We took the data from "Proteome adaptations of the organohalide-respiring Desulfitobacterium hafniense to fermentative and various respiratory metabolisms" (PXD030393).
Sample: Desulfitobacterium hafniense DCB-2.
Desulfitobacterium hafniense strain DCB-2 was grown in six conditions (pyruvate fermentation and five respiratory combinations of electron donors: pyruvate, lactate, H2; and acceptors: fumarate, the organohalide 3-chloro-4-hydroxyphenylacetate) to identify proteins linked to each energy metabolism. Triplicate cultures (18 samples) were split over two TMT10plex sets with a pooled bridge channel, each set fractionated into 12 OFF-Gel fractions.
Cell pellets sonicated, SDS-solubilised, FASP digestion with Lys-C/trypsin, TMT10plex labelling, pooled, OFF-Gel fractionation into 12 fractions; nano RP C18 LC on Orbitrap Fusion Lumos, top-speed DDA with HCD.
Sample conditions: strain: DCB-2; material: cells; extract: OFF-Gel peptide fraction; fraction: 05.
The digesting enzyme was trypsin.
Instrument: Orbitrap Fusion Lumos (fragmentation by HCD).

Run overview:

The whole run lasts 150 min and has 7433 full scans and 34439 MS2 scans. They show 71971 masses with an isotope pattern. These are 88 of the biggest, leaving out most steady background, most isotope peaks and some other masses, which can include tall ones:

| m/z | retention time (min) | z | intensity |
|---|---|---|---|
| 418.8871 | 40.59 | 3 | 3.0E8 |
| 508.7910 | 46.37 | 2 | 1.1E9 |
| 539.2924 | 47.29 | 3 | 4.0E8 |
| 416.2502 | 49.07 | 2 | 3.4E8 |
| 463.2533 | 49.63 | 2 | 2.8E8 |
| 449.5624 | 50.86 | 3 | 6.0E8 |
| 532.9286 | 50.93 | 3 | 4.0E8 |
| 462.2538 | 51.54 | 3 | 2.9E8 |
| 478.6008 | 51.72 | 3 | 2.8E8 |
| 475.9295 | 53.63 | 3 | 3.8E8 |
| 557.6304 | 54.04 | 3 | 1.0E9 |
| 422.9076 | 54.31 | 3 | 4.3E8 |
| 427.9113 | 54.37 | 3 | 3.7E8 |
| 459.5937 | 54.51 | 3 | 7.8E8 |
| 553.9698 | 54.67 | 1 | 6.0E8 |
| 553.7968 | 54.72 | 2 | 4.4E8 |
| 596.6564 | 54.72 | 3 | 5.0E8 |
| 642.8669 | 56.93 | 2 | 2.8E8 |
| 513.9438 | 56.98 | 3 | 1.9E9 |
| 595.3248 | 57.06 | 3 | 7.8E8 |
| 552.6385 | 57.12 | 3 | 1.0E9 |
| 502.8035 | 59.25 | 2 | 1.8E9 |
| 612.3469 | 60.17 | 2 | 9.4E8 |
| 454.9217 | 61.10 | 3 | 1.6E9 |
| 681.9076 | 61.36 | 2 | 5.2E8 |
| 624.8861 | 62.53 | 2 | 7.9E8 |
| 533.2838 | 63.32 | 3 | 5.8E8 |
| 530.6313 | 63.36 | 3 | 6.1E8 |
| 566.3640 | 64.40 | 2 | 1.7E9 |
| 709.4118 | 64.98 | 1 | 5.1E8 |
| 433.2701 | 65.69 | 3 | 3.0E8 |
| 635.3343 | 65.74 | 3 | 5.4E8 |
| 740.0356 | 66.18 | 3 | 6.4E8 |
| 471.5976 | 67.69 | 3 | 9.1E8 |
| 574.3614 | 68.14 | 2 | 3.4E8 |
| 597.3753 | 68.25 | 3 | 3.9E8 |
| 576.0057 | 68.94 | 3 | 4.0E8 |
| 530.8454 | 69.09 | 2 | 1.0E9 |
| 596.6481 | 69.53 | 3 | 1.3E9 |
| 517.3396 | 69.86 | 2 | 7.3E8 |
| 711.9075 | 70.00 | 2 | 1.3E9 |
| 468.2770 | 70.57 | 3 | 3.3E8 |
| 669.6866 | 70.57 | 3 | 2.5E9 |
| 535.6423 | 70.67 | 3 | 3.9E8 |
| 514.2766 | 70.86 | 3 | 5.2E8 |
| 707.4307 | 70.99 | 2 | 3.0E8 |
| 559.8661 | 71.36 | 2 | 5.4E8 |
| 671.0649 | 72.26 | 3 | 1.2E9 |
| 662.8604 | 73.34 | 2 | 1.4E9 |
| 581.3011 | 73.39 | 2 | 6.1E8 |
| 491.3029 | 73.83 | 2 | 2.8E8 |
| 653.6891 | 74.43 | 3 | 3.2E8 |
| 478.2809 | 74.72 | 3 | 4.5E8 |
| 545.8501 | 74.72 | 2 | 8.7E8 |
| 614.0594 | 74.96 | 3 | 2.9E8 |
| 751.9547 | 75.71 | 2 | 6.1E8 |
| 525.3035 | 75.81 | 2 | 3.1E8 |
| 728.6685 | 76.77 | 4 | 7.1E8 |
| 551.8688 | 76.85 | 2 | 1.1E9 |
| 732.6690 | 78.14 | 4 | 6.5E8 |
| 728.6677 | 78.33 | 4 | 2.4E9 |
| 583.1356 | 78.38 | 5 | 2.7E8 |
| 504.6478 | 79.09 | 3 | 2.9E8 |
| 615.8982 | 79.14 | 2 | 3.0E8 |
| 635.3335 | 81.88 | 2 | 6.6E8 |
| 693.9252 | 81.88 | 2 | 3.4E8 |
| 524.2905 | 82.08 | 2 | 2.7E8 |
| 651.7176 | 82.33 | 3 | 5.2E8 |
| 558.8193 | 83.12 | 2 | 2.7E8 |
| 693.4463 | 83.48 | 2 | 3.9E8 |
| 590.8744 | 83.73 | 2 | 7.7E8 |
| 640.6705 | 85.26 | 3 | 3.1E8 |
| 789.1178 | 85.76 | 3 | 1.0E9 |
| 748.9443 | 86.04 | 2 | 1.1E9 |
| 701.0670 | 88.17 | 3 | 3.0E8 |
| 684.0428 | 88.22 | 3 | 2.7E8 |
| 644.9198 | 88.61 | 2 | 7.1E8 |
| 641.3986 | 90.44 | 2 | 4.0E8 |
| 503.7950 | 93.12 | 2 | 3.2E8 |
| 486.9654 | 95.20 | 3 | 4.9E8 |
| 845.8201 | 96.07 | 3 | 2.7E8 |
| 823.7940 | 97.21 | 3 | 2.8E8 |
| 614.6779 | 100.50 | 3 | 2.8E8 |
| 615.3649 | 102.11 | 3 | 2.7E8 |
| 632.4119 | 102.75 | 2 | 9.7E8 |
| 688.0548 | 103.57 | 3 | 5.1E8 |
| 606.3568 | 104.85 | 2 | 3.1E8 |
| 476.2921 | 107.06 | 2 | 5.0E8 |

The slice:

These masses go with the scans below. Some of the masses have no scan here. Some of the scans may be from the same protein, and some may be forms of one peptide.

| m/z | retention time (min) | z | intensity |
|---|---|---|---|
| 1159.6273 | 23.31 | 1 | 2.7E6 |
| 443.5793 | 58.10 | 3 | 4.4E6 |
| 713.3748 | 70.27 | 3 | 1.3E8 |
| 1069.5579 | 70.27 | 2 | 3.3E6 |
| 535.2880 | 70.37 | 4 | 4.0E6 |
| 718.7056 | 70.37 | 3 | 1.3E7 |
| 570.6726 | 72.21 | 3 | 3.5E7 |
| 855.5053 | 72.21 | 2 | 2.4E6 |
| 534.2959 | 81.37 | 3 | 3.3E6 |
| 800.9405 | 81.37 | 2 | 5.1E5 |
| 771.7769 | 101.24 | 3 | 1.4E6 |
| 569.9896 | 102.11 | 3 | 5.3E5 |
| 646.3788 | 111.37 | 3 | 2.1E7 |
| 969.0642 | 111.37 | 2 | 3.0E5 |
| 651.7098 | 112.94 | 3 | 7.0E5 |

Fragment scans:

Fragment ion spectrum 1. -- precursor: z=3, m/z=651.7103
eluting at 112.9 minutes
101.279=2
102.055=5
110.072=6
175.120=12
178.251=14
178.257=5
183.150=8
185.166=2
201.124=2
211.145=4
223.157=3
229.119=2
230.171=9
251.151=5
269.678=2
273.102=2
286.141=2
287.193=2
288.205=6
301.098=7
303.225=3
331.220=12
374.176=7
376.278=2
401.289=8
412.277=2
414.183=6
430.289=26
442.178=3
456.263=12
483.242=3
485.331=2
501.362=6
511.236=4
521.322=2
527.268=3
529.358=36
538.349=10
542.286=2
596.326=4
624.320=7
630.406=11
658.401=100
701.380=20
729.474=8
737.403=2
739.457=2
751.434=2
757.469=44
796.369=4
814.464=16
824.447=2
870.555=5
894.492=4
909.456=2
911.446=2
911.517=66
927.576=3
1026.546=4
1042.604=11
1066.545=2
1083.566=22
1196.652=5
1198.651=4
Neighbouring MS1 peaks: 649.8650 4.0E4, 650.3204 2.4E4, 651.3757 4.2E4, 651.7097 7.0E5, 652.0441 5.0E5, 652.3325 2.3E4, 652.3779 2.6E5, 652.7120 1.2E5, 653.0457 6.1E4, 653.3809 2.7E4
Peak labels: 175.12 (y1+) | 288.21 (y2+) | 401.29 (y3+) | 538.35 (y4+) | 269.68 (y4++) | 701.38 (y5+) | 814.46 (y6+) | 911.52 (y7+) | 456.26 (y7++) | 1026.55 (y8+) | 1083.57 (y9+) | 542.29 (y9++) | 1196.65 (y10+) | 331.22 (b1+) | 430.29 (b2+) | 529.36 (b3+) | 658.40 (b4+) | 757.47 (b5+) | 870.56 (b6+) | 927.58 (b7+) | 1042.60 (b8+) | 521.32 (y4-NH3+) | 894.49 (y7-NH3+) | 1066.55 (y9-NH3+) | 412.28 (b2-H2O+) | 739.46 (b5-H2O+) | 303.23 (a1+) | 501.36 (a3+) | 630.41 (a4+) | 729.47 (a5+) | 183.15 (int PL-CO) | 201.12 (int VE-CO) | 211.15 (int PL) | 223.16 (int HL-CO) | 229.12 (int VE) | 251.15 (int HL) | 273.10 (int M[Dioxidation]H-CO) | 286.14 (int IGD) | 301.10 (int M[Dioxidation]H) | 374.18 (int PLM[Dioxidation]) | 414.18 (int LM[Dioxidation]H) | 511.24 (int PLM[Dioxidation]H) | 527.27 (int LM[Dioxidation]HL) | 624.32 (int PLM[Dioxidation]HL) | 737.40 (int PLM[Dioxidation]HLI) | 102.06 (E immonium) | 110.07 (H immonium) | 230.17 (intact tag)
Top hit: [TMT6plex]-TVVEVIGDPLM[Dioxidation]HLIR
Conf.: high, 90%
From: Chemotaxis protein CheA (Dhaf_4155, B8FTS1)

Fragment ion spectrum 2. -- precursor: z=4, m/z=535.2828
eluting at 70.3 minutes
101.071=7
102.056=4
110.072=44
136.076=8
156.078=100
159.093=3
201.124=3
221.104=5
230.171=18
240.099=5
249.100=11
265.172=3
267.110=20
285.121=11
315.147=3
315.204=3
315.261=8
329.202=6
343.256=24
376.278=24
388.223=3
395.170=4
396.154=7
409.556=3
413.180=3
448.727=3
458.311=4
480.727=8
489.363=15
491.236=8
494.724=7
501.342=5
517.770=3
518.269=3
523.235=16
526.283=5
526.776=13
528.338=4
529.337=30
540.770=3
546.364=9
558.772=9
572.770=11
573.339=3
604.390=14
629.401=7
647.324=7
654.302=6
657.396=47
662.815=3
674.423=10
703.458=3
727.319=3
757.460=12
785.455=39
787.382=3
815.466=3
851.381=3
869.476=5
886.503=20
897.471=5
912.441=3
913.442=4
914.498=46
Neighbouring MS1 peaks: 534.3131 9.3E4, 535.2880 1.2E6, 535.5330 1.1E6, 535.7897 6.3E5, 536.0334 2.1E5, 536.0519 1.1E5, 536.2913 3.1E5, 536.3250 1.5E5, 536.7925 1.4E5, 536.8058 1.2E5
Peak labels: 376.28 (y1+) | 489.36 (y2+) | 604.39 (y3+) | 703.46 (y4+) | 647.32 (b4+) | 851.38 (b6+) | 494.72 (b7++) | 523.24 (b8++) | 572.77 (b9++) | 654.30 (b10++) | 787.38 (b6-CH4SO+) | 101.07 (Q immonium) | 110.07 (H immonium) | 136.08 (Y immonium) | 230.17 (intact tag)
Top hit: [TMT6plex]-SSQDM[Oxidation]GHGVYQVDIK[TMT6plex]
Conf.: very high, 99%
From: Chemotaxis protein CheA (Dhaf_4155, B8FTS1)

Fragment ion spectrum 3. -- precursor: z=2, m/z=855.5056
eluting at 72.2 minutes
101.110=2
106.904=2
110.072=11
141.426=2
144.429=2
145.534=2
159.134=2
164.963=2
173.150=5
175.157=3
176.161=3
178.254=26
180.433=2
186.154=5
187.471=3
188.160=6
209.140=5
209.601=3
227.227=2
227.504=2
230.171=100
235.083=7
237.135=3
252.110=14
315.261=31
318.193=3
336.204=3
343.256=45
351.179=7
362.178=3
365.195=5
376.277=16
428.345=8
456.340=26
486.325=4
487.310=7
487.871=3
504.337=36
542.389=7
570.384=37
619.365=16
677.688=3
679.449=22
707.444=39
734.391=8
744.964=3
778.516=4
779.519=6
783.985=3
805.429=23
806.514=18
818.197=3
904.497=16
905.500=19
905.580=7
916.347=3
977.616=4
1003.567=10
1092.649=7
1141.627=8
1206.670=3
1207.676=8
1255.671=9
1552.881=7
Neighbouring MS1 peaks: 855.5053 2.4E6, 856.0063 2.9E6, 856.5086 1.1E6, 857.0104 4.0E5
Peak labels: 376.28 (y1+) | 504.34 (y2+) | 619.37 (y3+) | 734.39 (y4+) | 805.43 (y5+) | 904.50 (y6+) | 1003.57 (y7+) | 343.26 (b1+) | 456.34 (b2+) | 570.38 (b3+) | 707.44 (b4+) | 806.51 (b5+) | 905.58 (b6+) | 1206.67 (b9+) | 486.33 (y2-H2O+) | 487.31 (y2-NH3+) | 315.26 (a1+) | 428.35 (a2+) | 542.39 (a3+) | 679.45 (a4+) | 778.52 (a5+) | 209.14 (int HV-CO) | 237.14 (int HV) | 252.11 (int NH) | 336.20 (int HVV) | 351.18 (int NHV) | 365.20 (int INH) | 110.07 (H immonium) | 230.17 (intact tag) | 905.50 (y6+ 13C)
Top hit: [TMT6plex]-LINHVVADDQK[TMT6plex]
Conf.: very high, 99%
From: Hemerythrin-like metal-binding protein (Dhaf_2262, B8FST2)

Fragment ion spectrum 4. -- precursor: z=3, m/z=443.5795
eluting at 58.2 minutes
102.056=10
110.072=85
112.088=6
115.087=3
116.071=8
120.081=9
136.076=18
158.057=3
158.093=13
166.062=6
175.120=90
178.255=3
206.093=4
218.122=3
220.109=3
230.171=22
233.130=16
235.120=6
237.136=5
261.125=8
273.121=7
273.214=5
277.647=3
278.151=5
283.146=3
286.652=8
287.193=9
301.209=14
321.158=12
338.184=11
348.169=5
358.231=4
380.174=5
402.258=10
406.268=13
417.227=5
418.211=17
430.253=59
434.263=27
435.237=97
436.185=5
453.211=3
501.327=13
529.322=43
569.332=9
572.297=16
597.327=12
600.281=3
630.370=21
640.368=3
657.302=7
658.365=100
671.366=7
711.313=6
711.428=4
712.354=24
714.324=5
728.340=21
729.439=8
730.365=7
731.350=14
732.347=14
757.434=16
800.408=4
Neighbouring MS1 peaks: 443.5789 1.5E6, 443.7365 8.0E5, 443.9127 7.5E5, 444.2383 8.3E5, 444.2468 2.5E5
Peak labels: 175.12 (y1+) | 338.18 (y2+) | 435.24 (y3+) | 218.12 (y3++) | 572.30 (y4+) | 286.65 (y4++) | 671.37 (y5+) | 800.41 (y6+) | 301.21 (b1+) | 430.25 (b2+) | 529.32 (b3+) | 658.37 (b4+) | 757.43 (b5+) | 158.09 (y1-NH3+) | 321.16 (y2-NH3+) | 417.23 (y3-H2O+) | 418.21 (y3-NH3+) | 273.21 (a1+) | 402.26 (a2+) | 501.33 (a3+) | 630.37 (a4+) | 729.44 (a5+) | 233.13 (int PY-CO) | 235.12 (int HP) | 237.14 (int VH) | 261.13 (int PY) | 102.06 (E immonium) | 110.07 (H immonium) | 112.09 (R-NH3 immonium) | 136.08 (Y immonium) | 230.17 (intact tag)
Top hit: [TMT6plex]-AEVEVHPYR
Conf.: very high, 99%
From: Chemotaxis protein CheA (Dhaf_4155, B8FTS1)

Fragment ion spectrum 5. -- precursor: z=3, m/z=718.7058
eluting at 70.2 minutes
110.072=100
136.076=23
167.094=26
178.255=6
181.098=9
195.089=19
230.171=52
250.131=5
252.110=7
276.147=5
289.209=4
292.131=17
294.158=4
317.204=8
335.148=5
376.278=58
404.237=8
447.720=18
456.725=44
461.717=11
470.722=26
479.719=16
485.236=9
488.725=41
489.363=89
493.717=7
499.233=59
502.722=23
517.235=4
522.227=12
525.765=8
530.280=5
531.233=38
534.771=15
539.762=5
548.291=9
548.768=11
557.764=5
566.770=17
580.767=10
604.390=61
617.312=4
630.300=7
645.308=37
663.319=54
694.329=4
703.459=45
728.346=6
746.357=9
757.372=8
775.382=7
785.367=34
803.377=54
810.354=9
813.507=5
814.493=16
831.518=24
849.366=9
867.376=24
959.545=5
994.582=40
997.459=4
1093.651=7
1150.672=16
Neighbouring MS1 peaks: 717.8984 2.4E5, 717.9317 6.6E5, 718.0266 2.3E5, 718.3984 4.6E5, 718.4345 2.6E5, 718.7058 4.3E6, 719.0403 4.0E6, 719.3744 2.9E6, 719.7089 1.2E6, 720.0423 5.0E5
Relative to scan 2, the neutral mass is about 15.99 Da heavier. The peaks in common include that scan's y1+, y2+, y3+ and y4+. Shifted by that mass, divided by the ion's charge: that scan's b6+ to 867.38, b7++ to 502.72, b8++ to 531.23, b9++ to 580.77.
Peak labels: 376.28 (y1+) | 489.36 (y2+) | 604.39 (y3+) | 703.46 (y4+) | 831.52 (y5+) | 994.58 (y6+) | 1093.65 (y7+) | 1150.67 (y8+) | 317.20 (b1+) | 404.24 (b2+) | 810.35 (b5+) | 867.38 (b6+) | 502.72 (b7++) | 531.23 (b8++) | 580.77 (b9++) | 813.51 (y5-H2O+) | 814.49 (y5-NH3+) | 630.30 (b4-NH3+) | 849.37 (b6-H2O+) | 493.72 (b7-H2O++) | 522.23 (b8-H2O++) | 289.21 (a1+) | 167.09 (int GH-CO) | 195.09 (int GH) | 252.11 (int GHG) | 292.13 (int YQ) | 294.16 (int HGV) | 110.07 (H immonium) | 136.08 (Y immonium) | 230.17 (intact tag)
Top hit: [TMT6plex]-SSQDM[Dioxidation]GHGVYQVDIK[TMT6plex]
Conf.: high, 90%
From: Chemotaxis protein CheA (Dhaf_4155, B8FTS1)

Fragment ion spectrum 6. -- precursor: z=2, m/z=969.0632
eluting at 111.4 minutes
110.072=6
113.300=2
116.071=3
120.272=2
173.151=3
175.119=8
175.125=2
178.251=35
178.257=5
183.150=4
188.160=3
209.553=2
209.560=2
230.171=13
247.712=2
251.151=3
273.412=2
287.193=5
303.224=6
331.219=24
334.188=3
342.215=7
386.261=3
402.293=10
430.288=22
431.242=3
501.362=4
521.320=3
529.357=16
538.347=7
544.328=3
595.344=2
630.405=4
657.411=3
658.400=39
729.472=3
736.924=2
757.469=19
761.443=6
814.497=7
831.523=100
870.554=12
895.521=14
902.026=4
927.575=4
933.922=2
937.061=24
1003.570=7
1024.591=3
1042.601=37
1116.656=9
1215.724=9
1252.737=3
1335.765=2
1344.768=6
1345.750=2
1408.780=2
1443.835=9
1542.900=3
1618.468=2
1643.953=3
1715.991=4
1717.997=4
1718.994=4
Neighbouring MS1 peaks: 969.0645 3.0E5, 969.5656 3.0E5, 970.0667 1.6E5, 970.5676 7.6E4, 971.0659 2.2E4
Compared with scan 1, this peptide measures about 16.00 Da lighter. Shared peaks include that scan's b3+, b4+, b5+, b6+, b7+, b8+, y1+ and y4+. Shifted by that mass: scan 1's y7+ to 895.52.
Peak labels: 175.12 (y1+) | 538.35 (y4+) | 895.52 (y7+) | 1408.78 (y12+) | 331.22 (b1+) | 430.29 (b2+) | 529.36 (b3+) | 658.40 (b4+) | 757.47 (b5+) | 870.55 (b6+) | 927.58 (b7+) | 1042.60 (b8+) | 1252.74 (b10+) | 521.32 (y4-NH3+) | 831.52 (y7-CH4SO+) | 1003.57 (y9-CH4SO+) | 1116.66 (y10-CH4SO+) | 1215.72 (y11-CH4SO+) | 1344.77 (y12-CH4SO+) | 1443.84 (y13-CH4SO+) | 1542.90 (y14-CH4SO+) | 1024.59 (b8-H2O+) | 303.22 (a1+) | 402.29 (a2+) | 501.36 (a3+) | 630.41 (a4+) | 729.47 (a5+) | 937.06 (precursor-CH4SO++) | 251.15 (int HL) | 110.07 (H immonium) | 230.17 (intact tag)
Top hit: [TMT6plex]-TVVEVIGDPLM[Oxidation]HLIR
Conf.: very high, 99%
From: Chemotaxis protein CheA (Dhaf_4155, B8FTS1)

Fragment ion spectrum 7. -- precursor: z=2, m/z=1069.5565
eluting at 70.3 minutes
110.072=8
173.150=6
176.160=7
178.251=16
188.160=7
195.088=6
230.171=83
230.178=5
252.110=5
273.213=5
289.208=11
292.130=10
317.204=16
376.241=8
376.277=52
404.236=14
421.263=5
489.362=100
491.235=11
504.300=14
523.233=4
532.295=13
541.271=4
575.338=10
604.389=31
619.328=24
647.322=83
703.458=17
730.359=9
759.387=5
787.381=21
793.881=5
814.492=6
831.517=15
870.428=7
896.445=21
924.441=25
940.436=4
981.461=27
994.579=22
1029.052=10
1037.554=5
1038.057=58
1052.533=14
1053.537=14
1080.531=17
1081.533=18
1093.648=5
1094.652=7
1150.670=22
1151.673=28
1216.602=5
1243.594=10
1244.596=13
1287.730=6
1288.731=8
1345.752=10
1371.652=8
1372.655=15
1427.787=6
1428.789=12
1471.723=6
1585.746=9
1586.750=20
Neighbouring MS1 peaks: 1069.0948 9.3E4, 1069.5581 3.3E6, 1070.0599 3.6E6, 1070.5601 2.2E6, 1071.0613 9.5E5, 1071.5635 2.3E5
Same neutral mass as scan 2, at another charge and at about the same time. The peaks in common include scan 2's b4+, b8++, y1+, y2+, y3+ and y4+.
Peak labels: 376.28 (y1+) | 489.36 (y2+) | 604.39 (y3+) | 703.46 (y4+) | 831.52 (y5+) | 994.58 (y6+) | 1093.65 (y7+) | 1150.67 (y8+) | 1287.73 (y9+) | 317.20 (b1+) | 404.24 (b2+) | 532.30 (b3+) | 647.32 (b4+) | 523.23 (b8++) | 814.49 (y5-NH3+) | 1427.79 (y11-CH4SO+) | 730.36 (b5-CH4SO+) | 787.38 (b6-CH4SO+) | 924.44 (b7-CH4SO+) | 981.46 (b8-CH4SO+) | 1080.53 (b9-CH4SO+) | 1243.59 (b10-CH4SO+) | 1371.65 (b11-CH4SO+) | 1585.75 (b13-CH4SO+) | 289.21 (a1+) | 376.24 (a2+) | 504.30 (a3+) | 619.33 (a4+) | 1037.55 (precursor-CH4SO++) | 195.09 (int GH) | 252.11 (int GHG) | 292.13 (int YQ) | 110.07 (H immonium) | 230.17 (intact tag) | 1081.53 (b9-CH4SO+ 13C) | 1151.67 (y8+ 13C) | 1244.60 (b10-CH4SO+ 13C) | 1288.73 (y9+ 13C)
Top hit: [TMT6plex]-SSQDM[Oxidation]GHGVYQVDIK[TMT6plex]
Conf.: very high, 99%
From: Chemotaxis protein CheA (Dhaf_4155, B8FTS1)

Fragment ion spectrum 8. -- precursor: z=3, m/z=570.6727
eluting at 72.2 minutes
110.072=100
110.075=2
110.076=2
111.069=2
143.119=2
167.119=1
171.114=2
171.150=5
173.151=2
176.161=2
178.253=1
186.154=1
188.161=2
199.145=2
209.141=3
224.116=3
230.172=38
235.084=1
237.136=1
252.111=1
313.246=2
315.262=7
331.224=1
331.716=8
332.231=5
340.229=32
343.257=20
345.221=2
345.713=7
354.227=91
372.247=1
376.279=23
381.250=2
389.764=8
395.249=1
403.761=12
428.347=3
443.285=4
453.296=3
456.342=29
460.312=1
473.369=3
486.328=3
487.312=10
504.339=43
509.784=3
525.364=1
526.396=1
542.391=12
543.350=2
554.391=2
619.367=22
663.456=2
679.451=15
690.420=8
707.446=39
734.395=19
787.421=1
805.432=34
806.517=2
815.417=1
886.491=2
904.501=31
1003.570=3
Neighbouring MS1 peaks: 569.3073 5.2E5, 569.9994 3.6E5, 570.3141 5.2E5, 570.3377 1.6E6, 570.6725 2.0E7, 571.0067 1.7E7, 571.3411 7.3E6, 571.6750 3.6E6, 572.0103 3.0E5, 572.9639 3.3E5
The same neutral mass as scan 3, at another charge and at about the same time. Recurring here: that scan's b5+, y1+, y2+, y3+, y4+, y5+, y6+ and y7+.
Peak labels: 376.28 (y1+) | 504.34 (y2+) | 619.37 (y3+) | 734.40 (y4+) | 805.43 (y5+) | 904.50 (y6+) | 1003.57 (y7+) | 343.26 (b1+) | 456.34 (b2+) | 707.45 (b4+) | 354.23 (b4++) | 806.52 (b5+) | 403.76 (b5++) | 453.30 (b6++) | 486.33 (y2-H2O+) | 487.31 (y2-NH3+) | 787.42 (y5-H2O+) | 886.49 (y6-H2O+) | 690.42 (b4-NH3+) | 345.22 (b4-H2O++) | 345.71 (b4-NH3++) | 395.25 (b5-NH3++) | 315.26 (a1+) | 428.35 (a2+) | 542.39 (a3+) | 679.45 (a4+) | 143.12 (int VA-CO) | 171.11 (int VA) | 171.15 (int VV-CO) | 199.15 (int VV) | 209.14 (int HV-CO) | 224.12 (int NH-CO) | 237.14 (int HV) | 252.11 (int NH) | 110.07 (H immonium) | 230.17 (intact tag)
Top hit: [TMT6plex]-LINHVVADDQK[TMT6plex]
Conf.: very high, 99%
From: Hemerythrin-like metal-binding protein (Dhaf_2262, B8FST2)

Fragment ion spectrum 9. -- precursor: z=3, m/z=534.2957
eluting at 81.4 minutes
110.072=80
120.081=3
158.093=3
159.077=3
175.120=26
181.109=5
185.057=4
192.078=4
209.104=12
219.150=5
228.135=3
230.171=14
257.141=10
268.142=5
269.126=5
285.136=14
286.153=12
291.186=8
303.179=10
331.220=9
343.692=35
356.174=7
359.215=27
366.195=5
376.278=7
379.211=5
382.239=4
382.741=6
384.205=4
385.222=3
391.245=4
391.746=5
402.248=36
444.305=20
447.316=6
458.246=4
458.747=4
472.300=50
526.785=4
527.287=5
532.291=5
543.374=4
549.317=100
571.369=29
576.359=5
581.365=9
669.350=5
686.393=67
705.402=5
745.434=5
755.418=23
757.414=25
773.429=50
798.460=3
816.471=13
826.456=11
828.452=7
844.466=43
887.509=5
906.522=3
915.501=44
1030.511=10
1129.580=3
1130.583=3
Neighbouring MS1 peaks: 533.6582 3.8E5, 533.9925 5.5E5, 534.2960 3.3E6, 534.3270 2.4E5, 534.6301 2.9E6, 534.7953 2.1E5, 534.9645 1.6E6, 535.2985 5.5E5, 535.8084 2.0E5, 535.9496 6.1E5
Peak labels: 175.12 (y1+) | 303.18 (y2+) | 402.25 (y3+) | 549.32 (y4+) | 343.69 (y5++) | 757.41 (y6+) | 379.21 (y6++) | 828.45 (y7+) | 458.25 (y8++) | 1030.51 (y9+) | 1129.58 (y10+) | 359.22 (b1+) | 472.30 (b2+) | 571.37 (b3+) | 686.39 (b4+) | 773.43 (b5+) | 844.47 (b6+) | 915.50 (b7+) | 526.79 (b8++) | 158.09 (y1-NH3+) | 286.15 (y2-NH3+) | 385.22 (y3-NH3+) | 532.29 (y4-NH3+) | 669.35 (y5-NH3+) | 755.42 (b5-H2O+) | 826.46 (b6-H2O+) | 331.22 (a1+) | 444.31 (a2+) | 543.37 (a3+) | 745.43 (a5+) | 816.47 (a6+) | 887.51 (a7+) | 159.08 (int SA) | 181.11 (int AH-CO) | 209.10 (int AH) | 228.14 (int VQ) | 257.14 (int HF-CO) | 285.14 (int HF) | 356.17 (int AHF) | 384.21 (int HFV) | 110.07 (H immonium) | 120.08 (F immonium) | 230.17 (intact tag) | 458.75 (y8++ 13C) | 527.29 (b8++ 13C) | 1130.58 (y10+ 13C)
Top hit: [TMT6plex]-ELVDSAAHFVQR
Conf.: very high, 99%
From: Transcriptional regulator, CdaR (Dhaf_4574, B8FWS7)

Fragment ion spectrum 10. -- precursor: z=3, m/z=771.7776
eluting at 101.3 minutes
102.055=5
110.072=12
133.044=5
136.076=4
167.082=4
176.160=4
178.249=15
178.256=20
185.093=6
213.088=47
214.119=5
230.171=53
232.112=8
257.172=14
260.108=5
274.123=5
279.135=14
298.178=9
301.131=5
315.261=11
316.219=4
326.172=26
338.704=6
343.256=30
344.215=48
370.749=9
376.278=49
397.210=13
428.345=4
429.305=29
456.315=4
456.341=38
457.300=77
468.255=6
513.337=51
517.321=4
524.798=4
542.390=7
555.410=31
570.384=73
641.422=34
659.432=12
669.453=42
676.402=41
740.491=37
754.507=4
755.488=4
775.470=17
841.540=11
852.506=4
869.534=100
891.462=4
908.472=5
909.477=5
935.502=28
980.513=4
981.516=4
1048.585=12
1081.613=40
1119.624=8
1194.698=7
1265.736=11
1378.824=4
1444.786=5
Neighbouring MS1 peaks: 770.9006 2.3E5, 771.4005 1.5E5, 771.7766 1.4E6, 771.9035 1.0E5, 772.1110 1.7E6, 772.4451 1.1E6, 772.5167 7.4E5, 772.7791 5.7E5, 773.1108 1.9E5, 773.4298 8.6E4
Peak labels: 376.28 (y1+) | 513.34 (y2+) | 257.17 (y2++) | 676.40 (y3+) | 338.70 (y3++) | 775.47 (y4+) | 935.50 (y5+) | 468.26 (y5++) | 1048.59 (y6+) | 524.80 (y6++) | 1119.62 (y7+) | 1444.79 (y10+) | 343.26 (b1+) | 456.34 (b2+) | 555.41 (b3+) | 669.45 (b4+) | 740.49 (b5+) | 869.53 (b6+) | 1081.61 (b8+) | 1194.70 (b9+) | 1265.74 (b10+) | 1378.82 (b11+) | 852.51 (b6-NH3+) | 315.26 (a1+) | 428.35 (a2+) | 841.54 (a6+) | 185.09 (int PD-CO) | 213.09 (int PD) | 214.12 (int VN) | 232.11 (int C[Carbamidomethyl]V-CO) | 260.11 (int C[Carbamidomethyl]V) | 274.12 (int IC[Carbamidomethyl]) | 301.13 (int YH) | 326.17 (int PDL) | 397.21 (int PDLA) | 102.06 (E immonium) | 110.07 (H immonium) | 133.04 (C(cam) immonium) | 136.08 (Y immonium) | 230.17 (intact tag)
Top hit: [TMT6plex]-IIVNAEPDLAIC[Carbamidomethyl]VYHK[TMT6plex]
Conf.: very high, 99%
From: Methyltransferase FkbM family (Dhaf_4179, B8FTU5)

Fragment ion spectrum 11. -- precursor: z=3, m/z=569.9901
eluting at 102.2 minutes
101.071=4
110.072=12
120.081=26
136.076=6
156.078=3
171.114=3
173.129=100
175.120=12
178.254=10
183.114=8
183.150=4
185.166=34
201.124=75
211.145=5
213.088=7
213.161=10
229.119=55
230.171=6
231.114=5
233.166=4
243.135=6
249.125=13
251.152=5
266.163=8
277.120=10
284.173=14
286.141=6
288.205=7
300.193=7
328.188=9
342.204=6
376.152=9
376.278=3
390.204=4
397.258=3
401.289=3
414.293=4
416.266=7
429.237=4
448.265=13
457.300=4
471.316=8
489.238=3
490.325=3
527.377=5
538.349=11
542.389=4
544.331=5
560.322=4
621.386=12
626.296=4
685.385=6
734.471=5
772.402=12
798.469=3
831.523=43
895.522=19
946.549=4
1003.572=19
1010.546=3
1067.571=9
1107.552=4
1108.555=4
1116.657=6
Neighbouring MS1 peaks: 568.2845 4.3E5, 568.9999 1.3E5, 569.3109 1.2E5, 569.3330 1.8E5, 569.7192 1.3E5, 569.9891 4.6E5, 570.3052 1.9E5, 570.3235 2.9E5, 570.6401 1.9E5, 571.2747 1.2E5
Relative to scan 6, the neutral mass is about 229.16 Da lighter. Shared peaks include that scan's y1+, y4+ and y7+. Shifted by that mass: scan 6's b2+ to 201.12, b3+ to 300.19, b4+ to 429.24.
Peak labels: 175.12 (y1+) | 288.21 (y2+) | 401.29 (y3+) | 538.35 (y4+) | 685.39 (y5+) | 798.47 (y6+) | 895.52 (y7+) | 448.27 (y7++) | 1010.55 (y8+) | 1067.57 (y9+) | 201.12 (b2+) | 300.19 (b3+) | 429.24 (b4+) | 621.39 (y5-CH4SO+) | 734.47 (y6-CH4SO+) | 831.52 (y7-CH4SO+) | 416.27 (y7-CH4SO++) | 946.55 (y8-CH4SO+) | 1003.57 (y9-CH4SO+) | 1116.66 (y10-CH4SO+) | 183.11 (b2-H2O+) | 173.13 (a2+) | 286.14 (int IGD) | 328.19 (int VVE) | 342.20 (int EVI) | 110.07 (H immonium)
Top hit: TVVEVIGDPLM[Oxidation]HLIR
Conf.: very high, 99%
From: Chemotaxis protein CheA (Dhaf_4155, B8FTS1)

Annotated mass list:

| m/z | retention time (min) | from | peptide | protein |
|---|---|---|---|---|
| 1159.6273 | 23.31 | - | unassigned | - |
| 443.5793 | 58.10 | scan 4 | [TMT6plex]-AEVEVHPYR | Chemotaxis protein CheA (B8FTS1) |
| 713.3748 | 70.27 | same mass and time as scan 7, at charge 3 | [TMT6plex]-SSQDM[Oxidation]GHGVYQVDIK[TMT6plex] | Chemotaxis protein CheA (B8FTS1) |
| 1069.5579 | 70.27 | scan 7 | [TMT6plex]-SSQDM[Oxidation]GHGVYQVDIK[TMT6plex] | Chemotaxis protein CheA (B8FTS1) |
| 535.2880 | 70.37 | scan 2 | [TMT6plex]-SSQDM[Oxidation]GHGVYQVDIK[TMT6plex] | Chemotaxis protein CheA (B8FTS1) |
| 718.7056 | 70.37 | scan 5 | [TMT6plex]-SSQDM[Dioxidation]GHGVYQVDIK[TMT6plex] | Chemotaxis protein CheA (B8FTS1) |
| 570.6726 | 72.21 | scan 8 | [TMT6plex]-LINHVVADDQK[TMT6plex] | Hemerythrin-like metal-binding protein (B8FST2) |
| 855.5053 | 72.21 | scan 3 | [TMT6plex]-LINHVVADDQK[TMT6plex] | Hemerythrin-like metal-binding protein (B8FST2) |
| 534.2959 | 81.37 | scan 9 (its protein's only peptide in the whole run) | [TMT6plex]-ELVDSAAHFVQR | Transcriptional regulator, CdaR (B8FWS7) (rests on one peptide) |
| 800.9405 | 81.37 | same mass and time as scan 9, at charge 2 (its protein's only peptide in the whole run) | [TMT6plex]-ELVDSAAHFVQR | Transcriptional regulator, CdaR (B8FWS7) (rests on one peptide) |
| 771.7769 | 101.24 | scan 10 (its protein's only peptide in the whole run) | [TMT6plex]-IIVNAEPDLAIC[Carbamidomethyl]VYHK[TMT6plex] | Methyltransferase FkbM family (B8FTU5) (rests on one peptide) |
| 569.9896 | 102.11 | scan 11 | TVVEVIGDPLM[Oxidation]HLIR | Chemotaxis protein CheA (B8FTS1) |
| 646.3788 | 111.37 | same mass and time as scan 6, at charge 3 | [TMT6plex]-TVVEVIGDPLM[Oxidation]HLIR | Chemotaxis protein CheA (B8FTS1) |
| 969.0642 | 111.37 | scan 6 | [TMT6plex]-TVVEVIGDPLM[Oxidation]HLIR | Chemotaxis protein CheA (B8FTS1) |
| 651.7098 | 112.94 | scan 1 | [TMT6plex]-TVVEVIGDPLM[Dioxidation]HLIR | Chemotaxis protein CheA (B8FTS1) |

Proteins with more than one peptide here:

- Scans 1, 2, 4, 5, 6, 7 and 11: 3 peptides of Chemotaxis protein CheA (Dhaf_4155, B8FTS1). These scans cover residues 175-189, 256-264 and 444-458 of its 729 residues.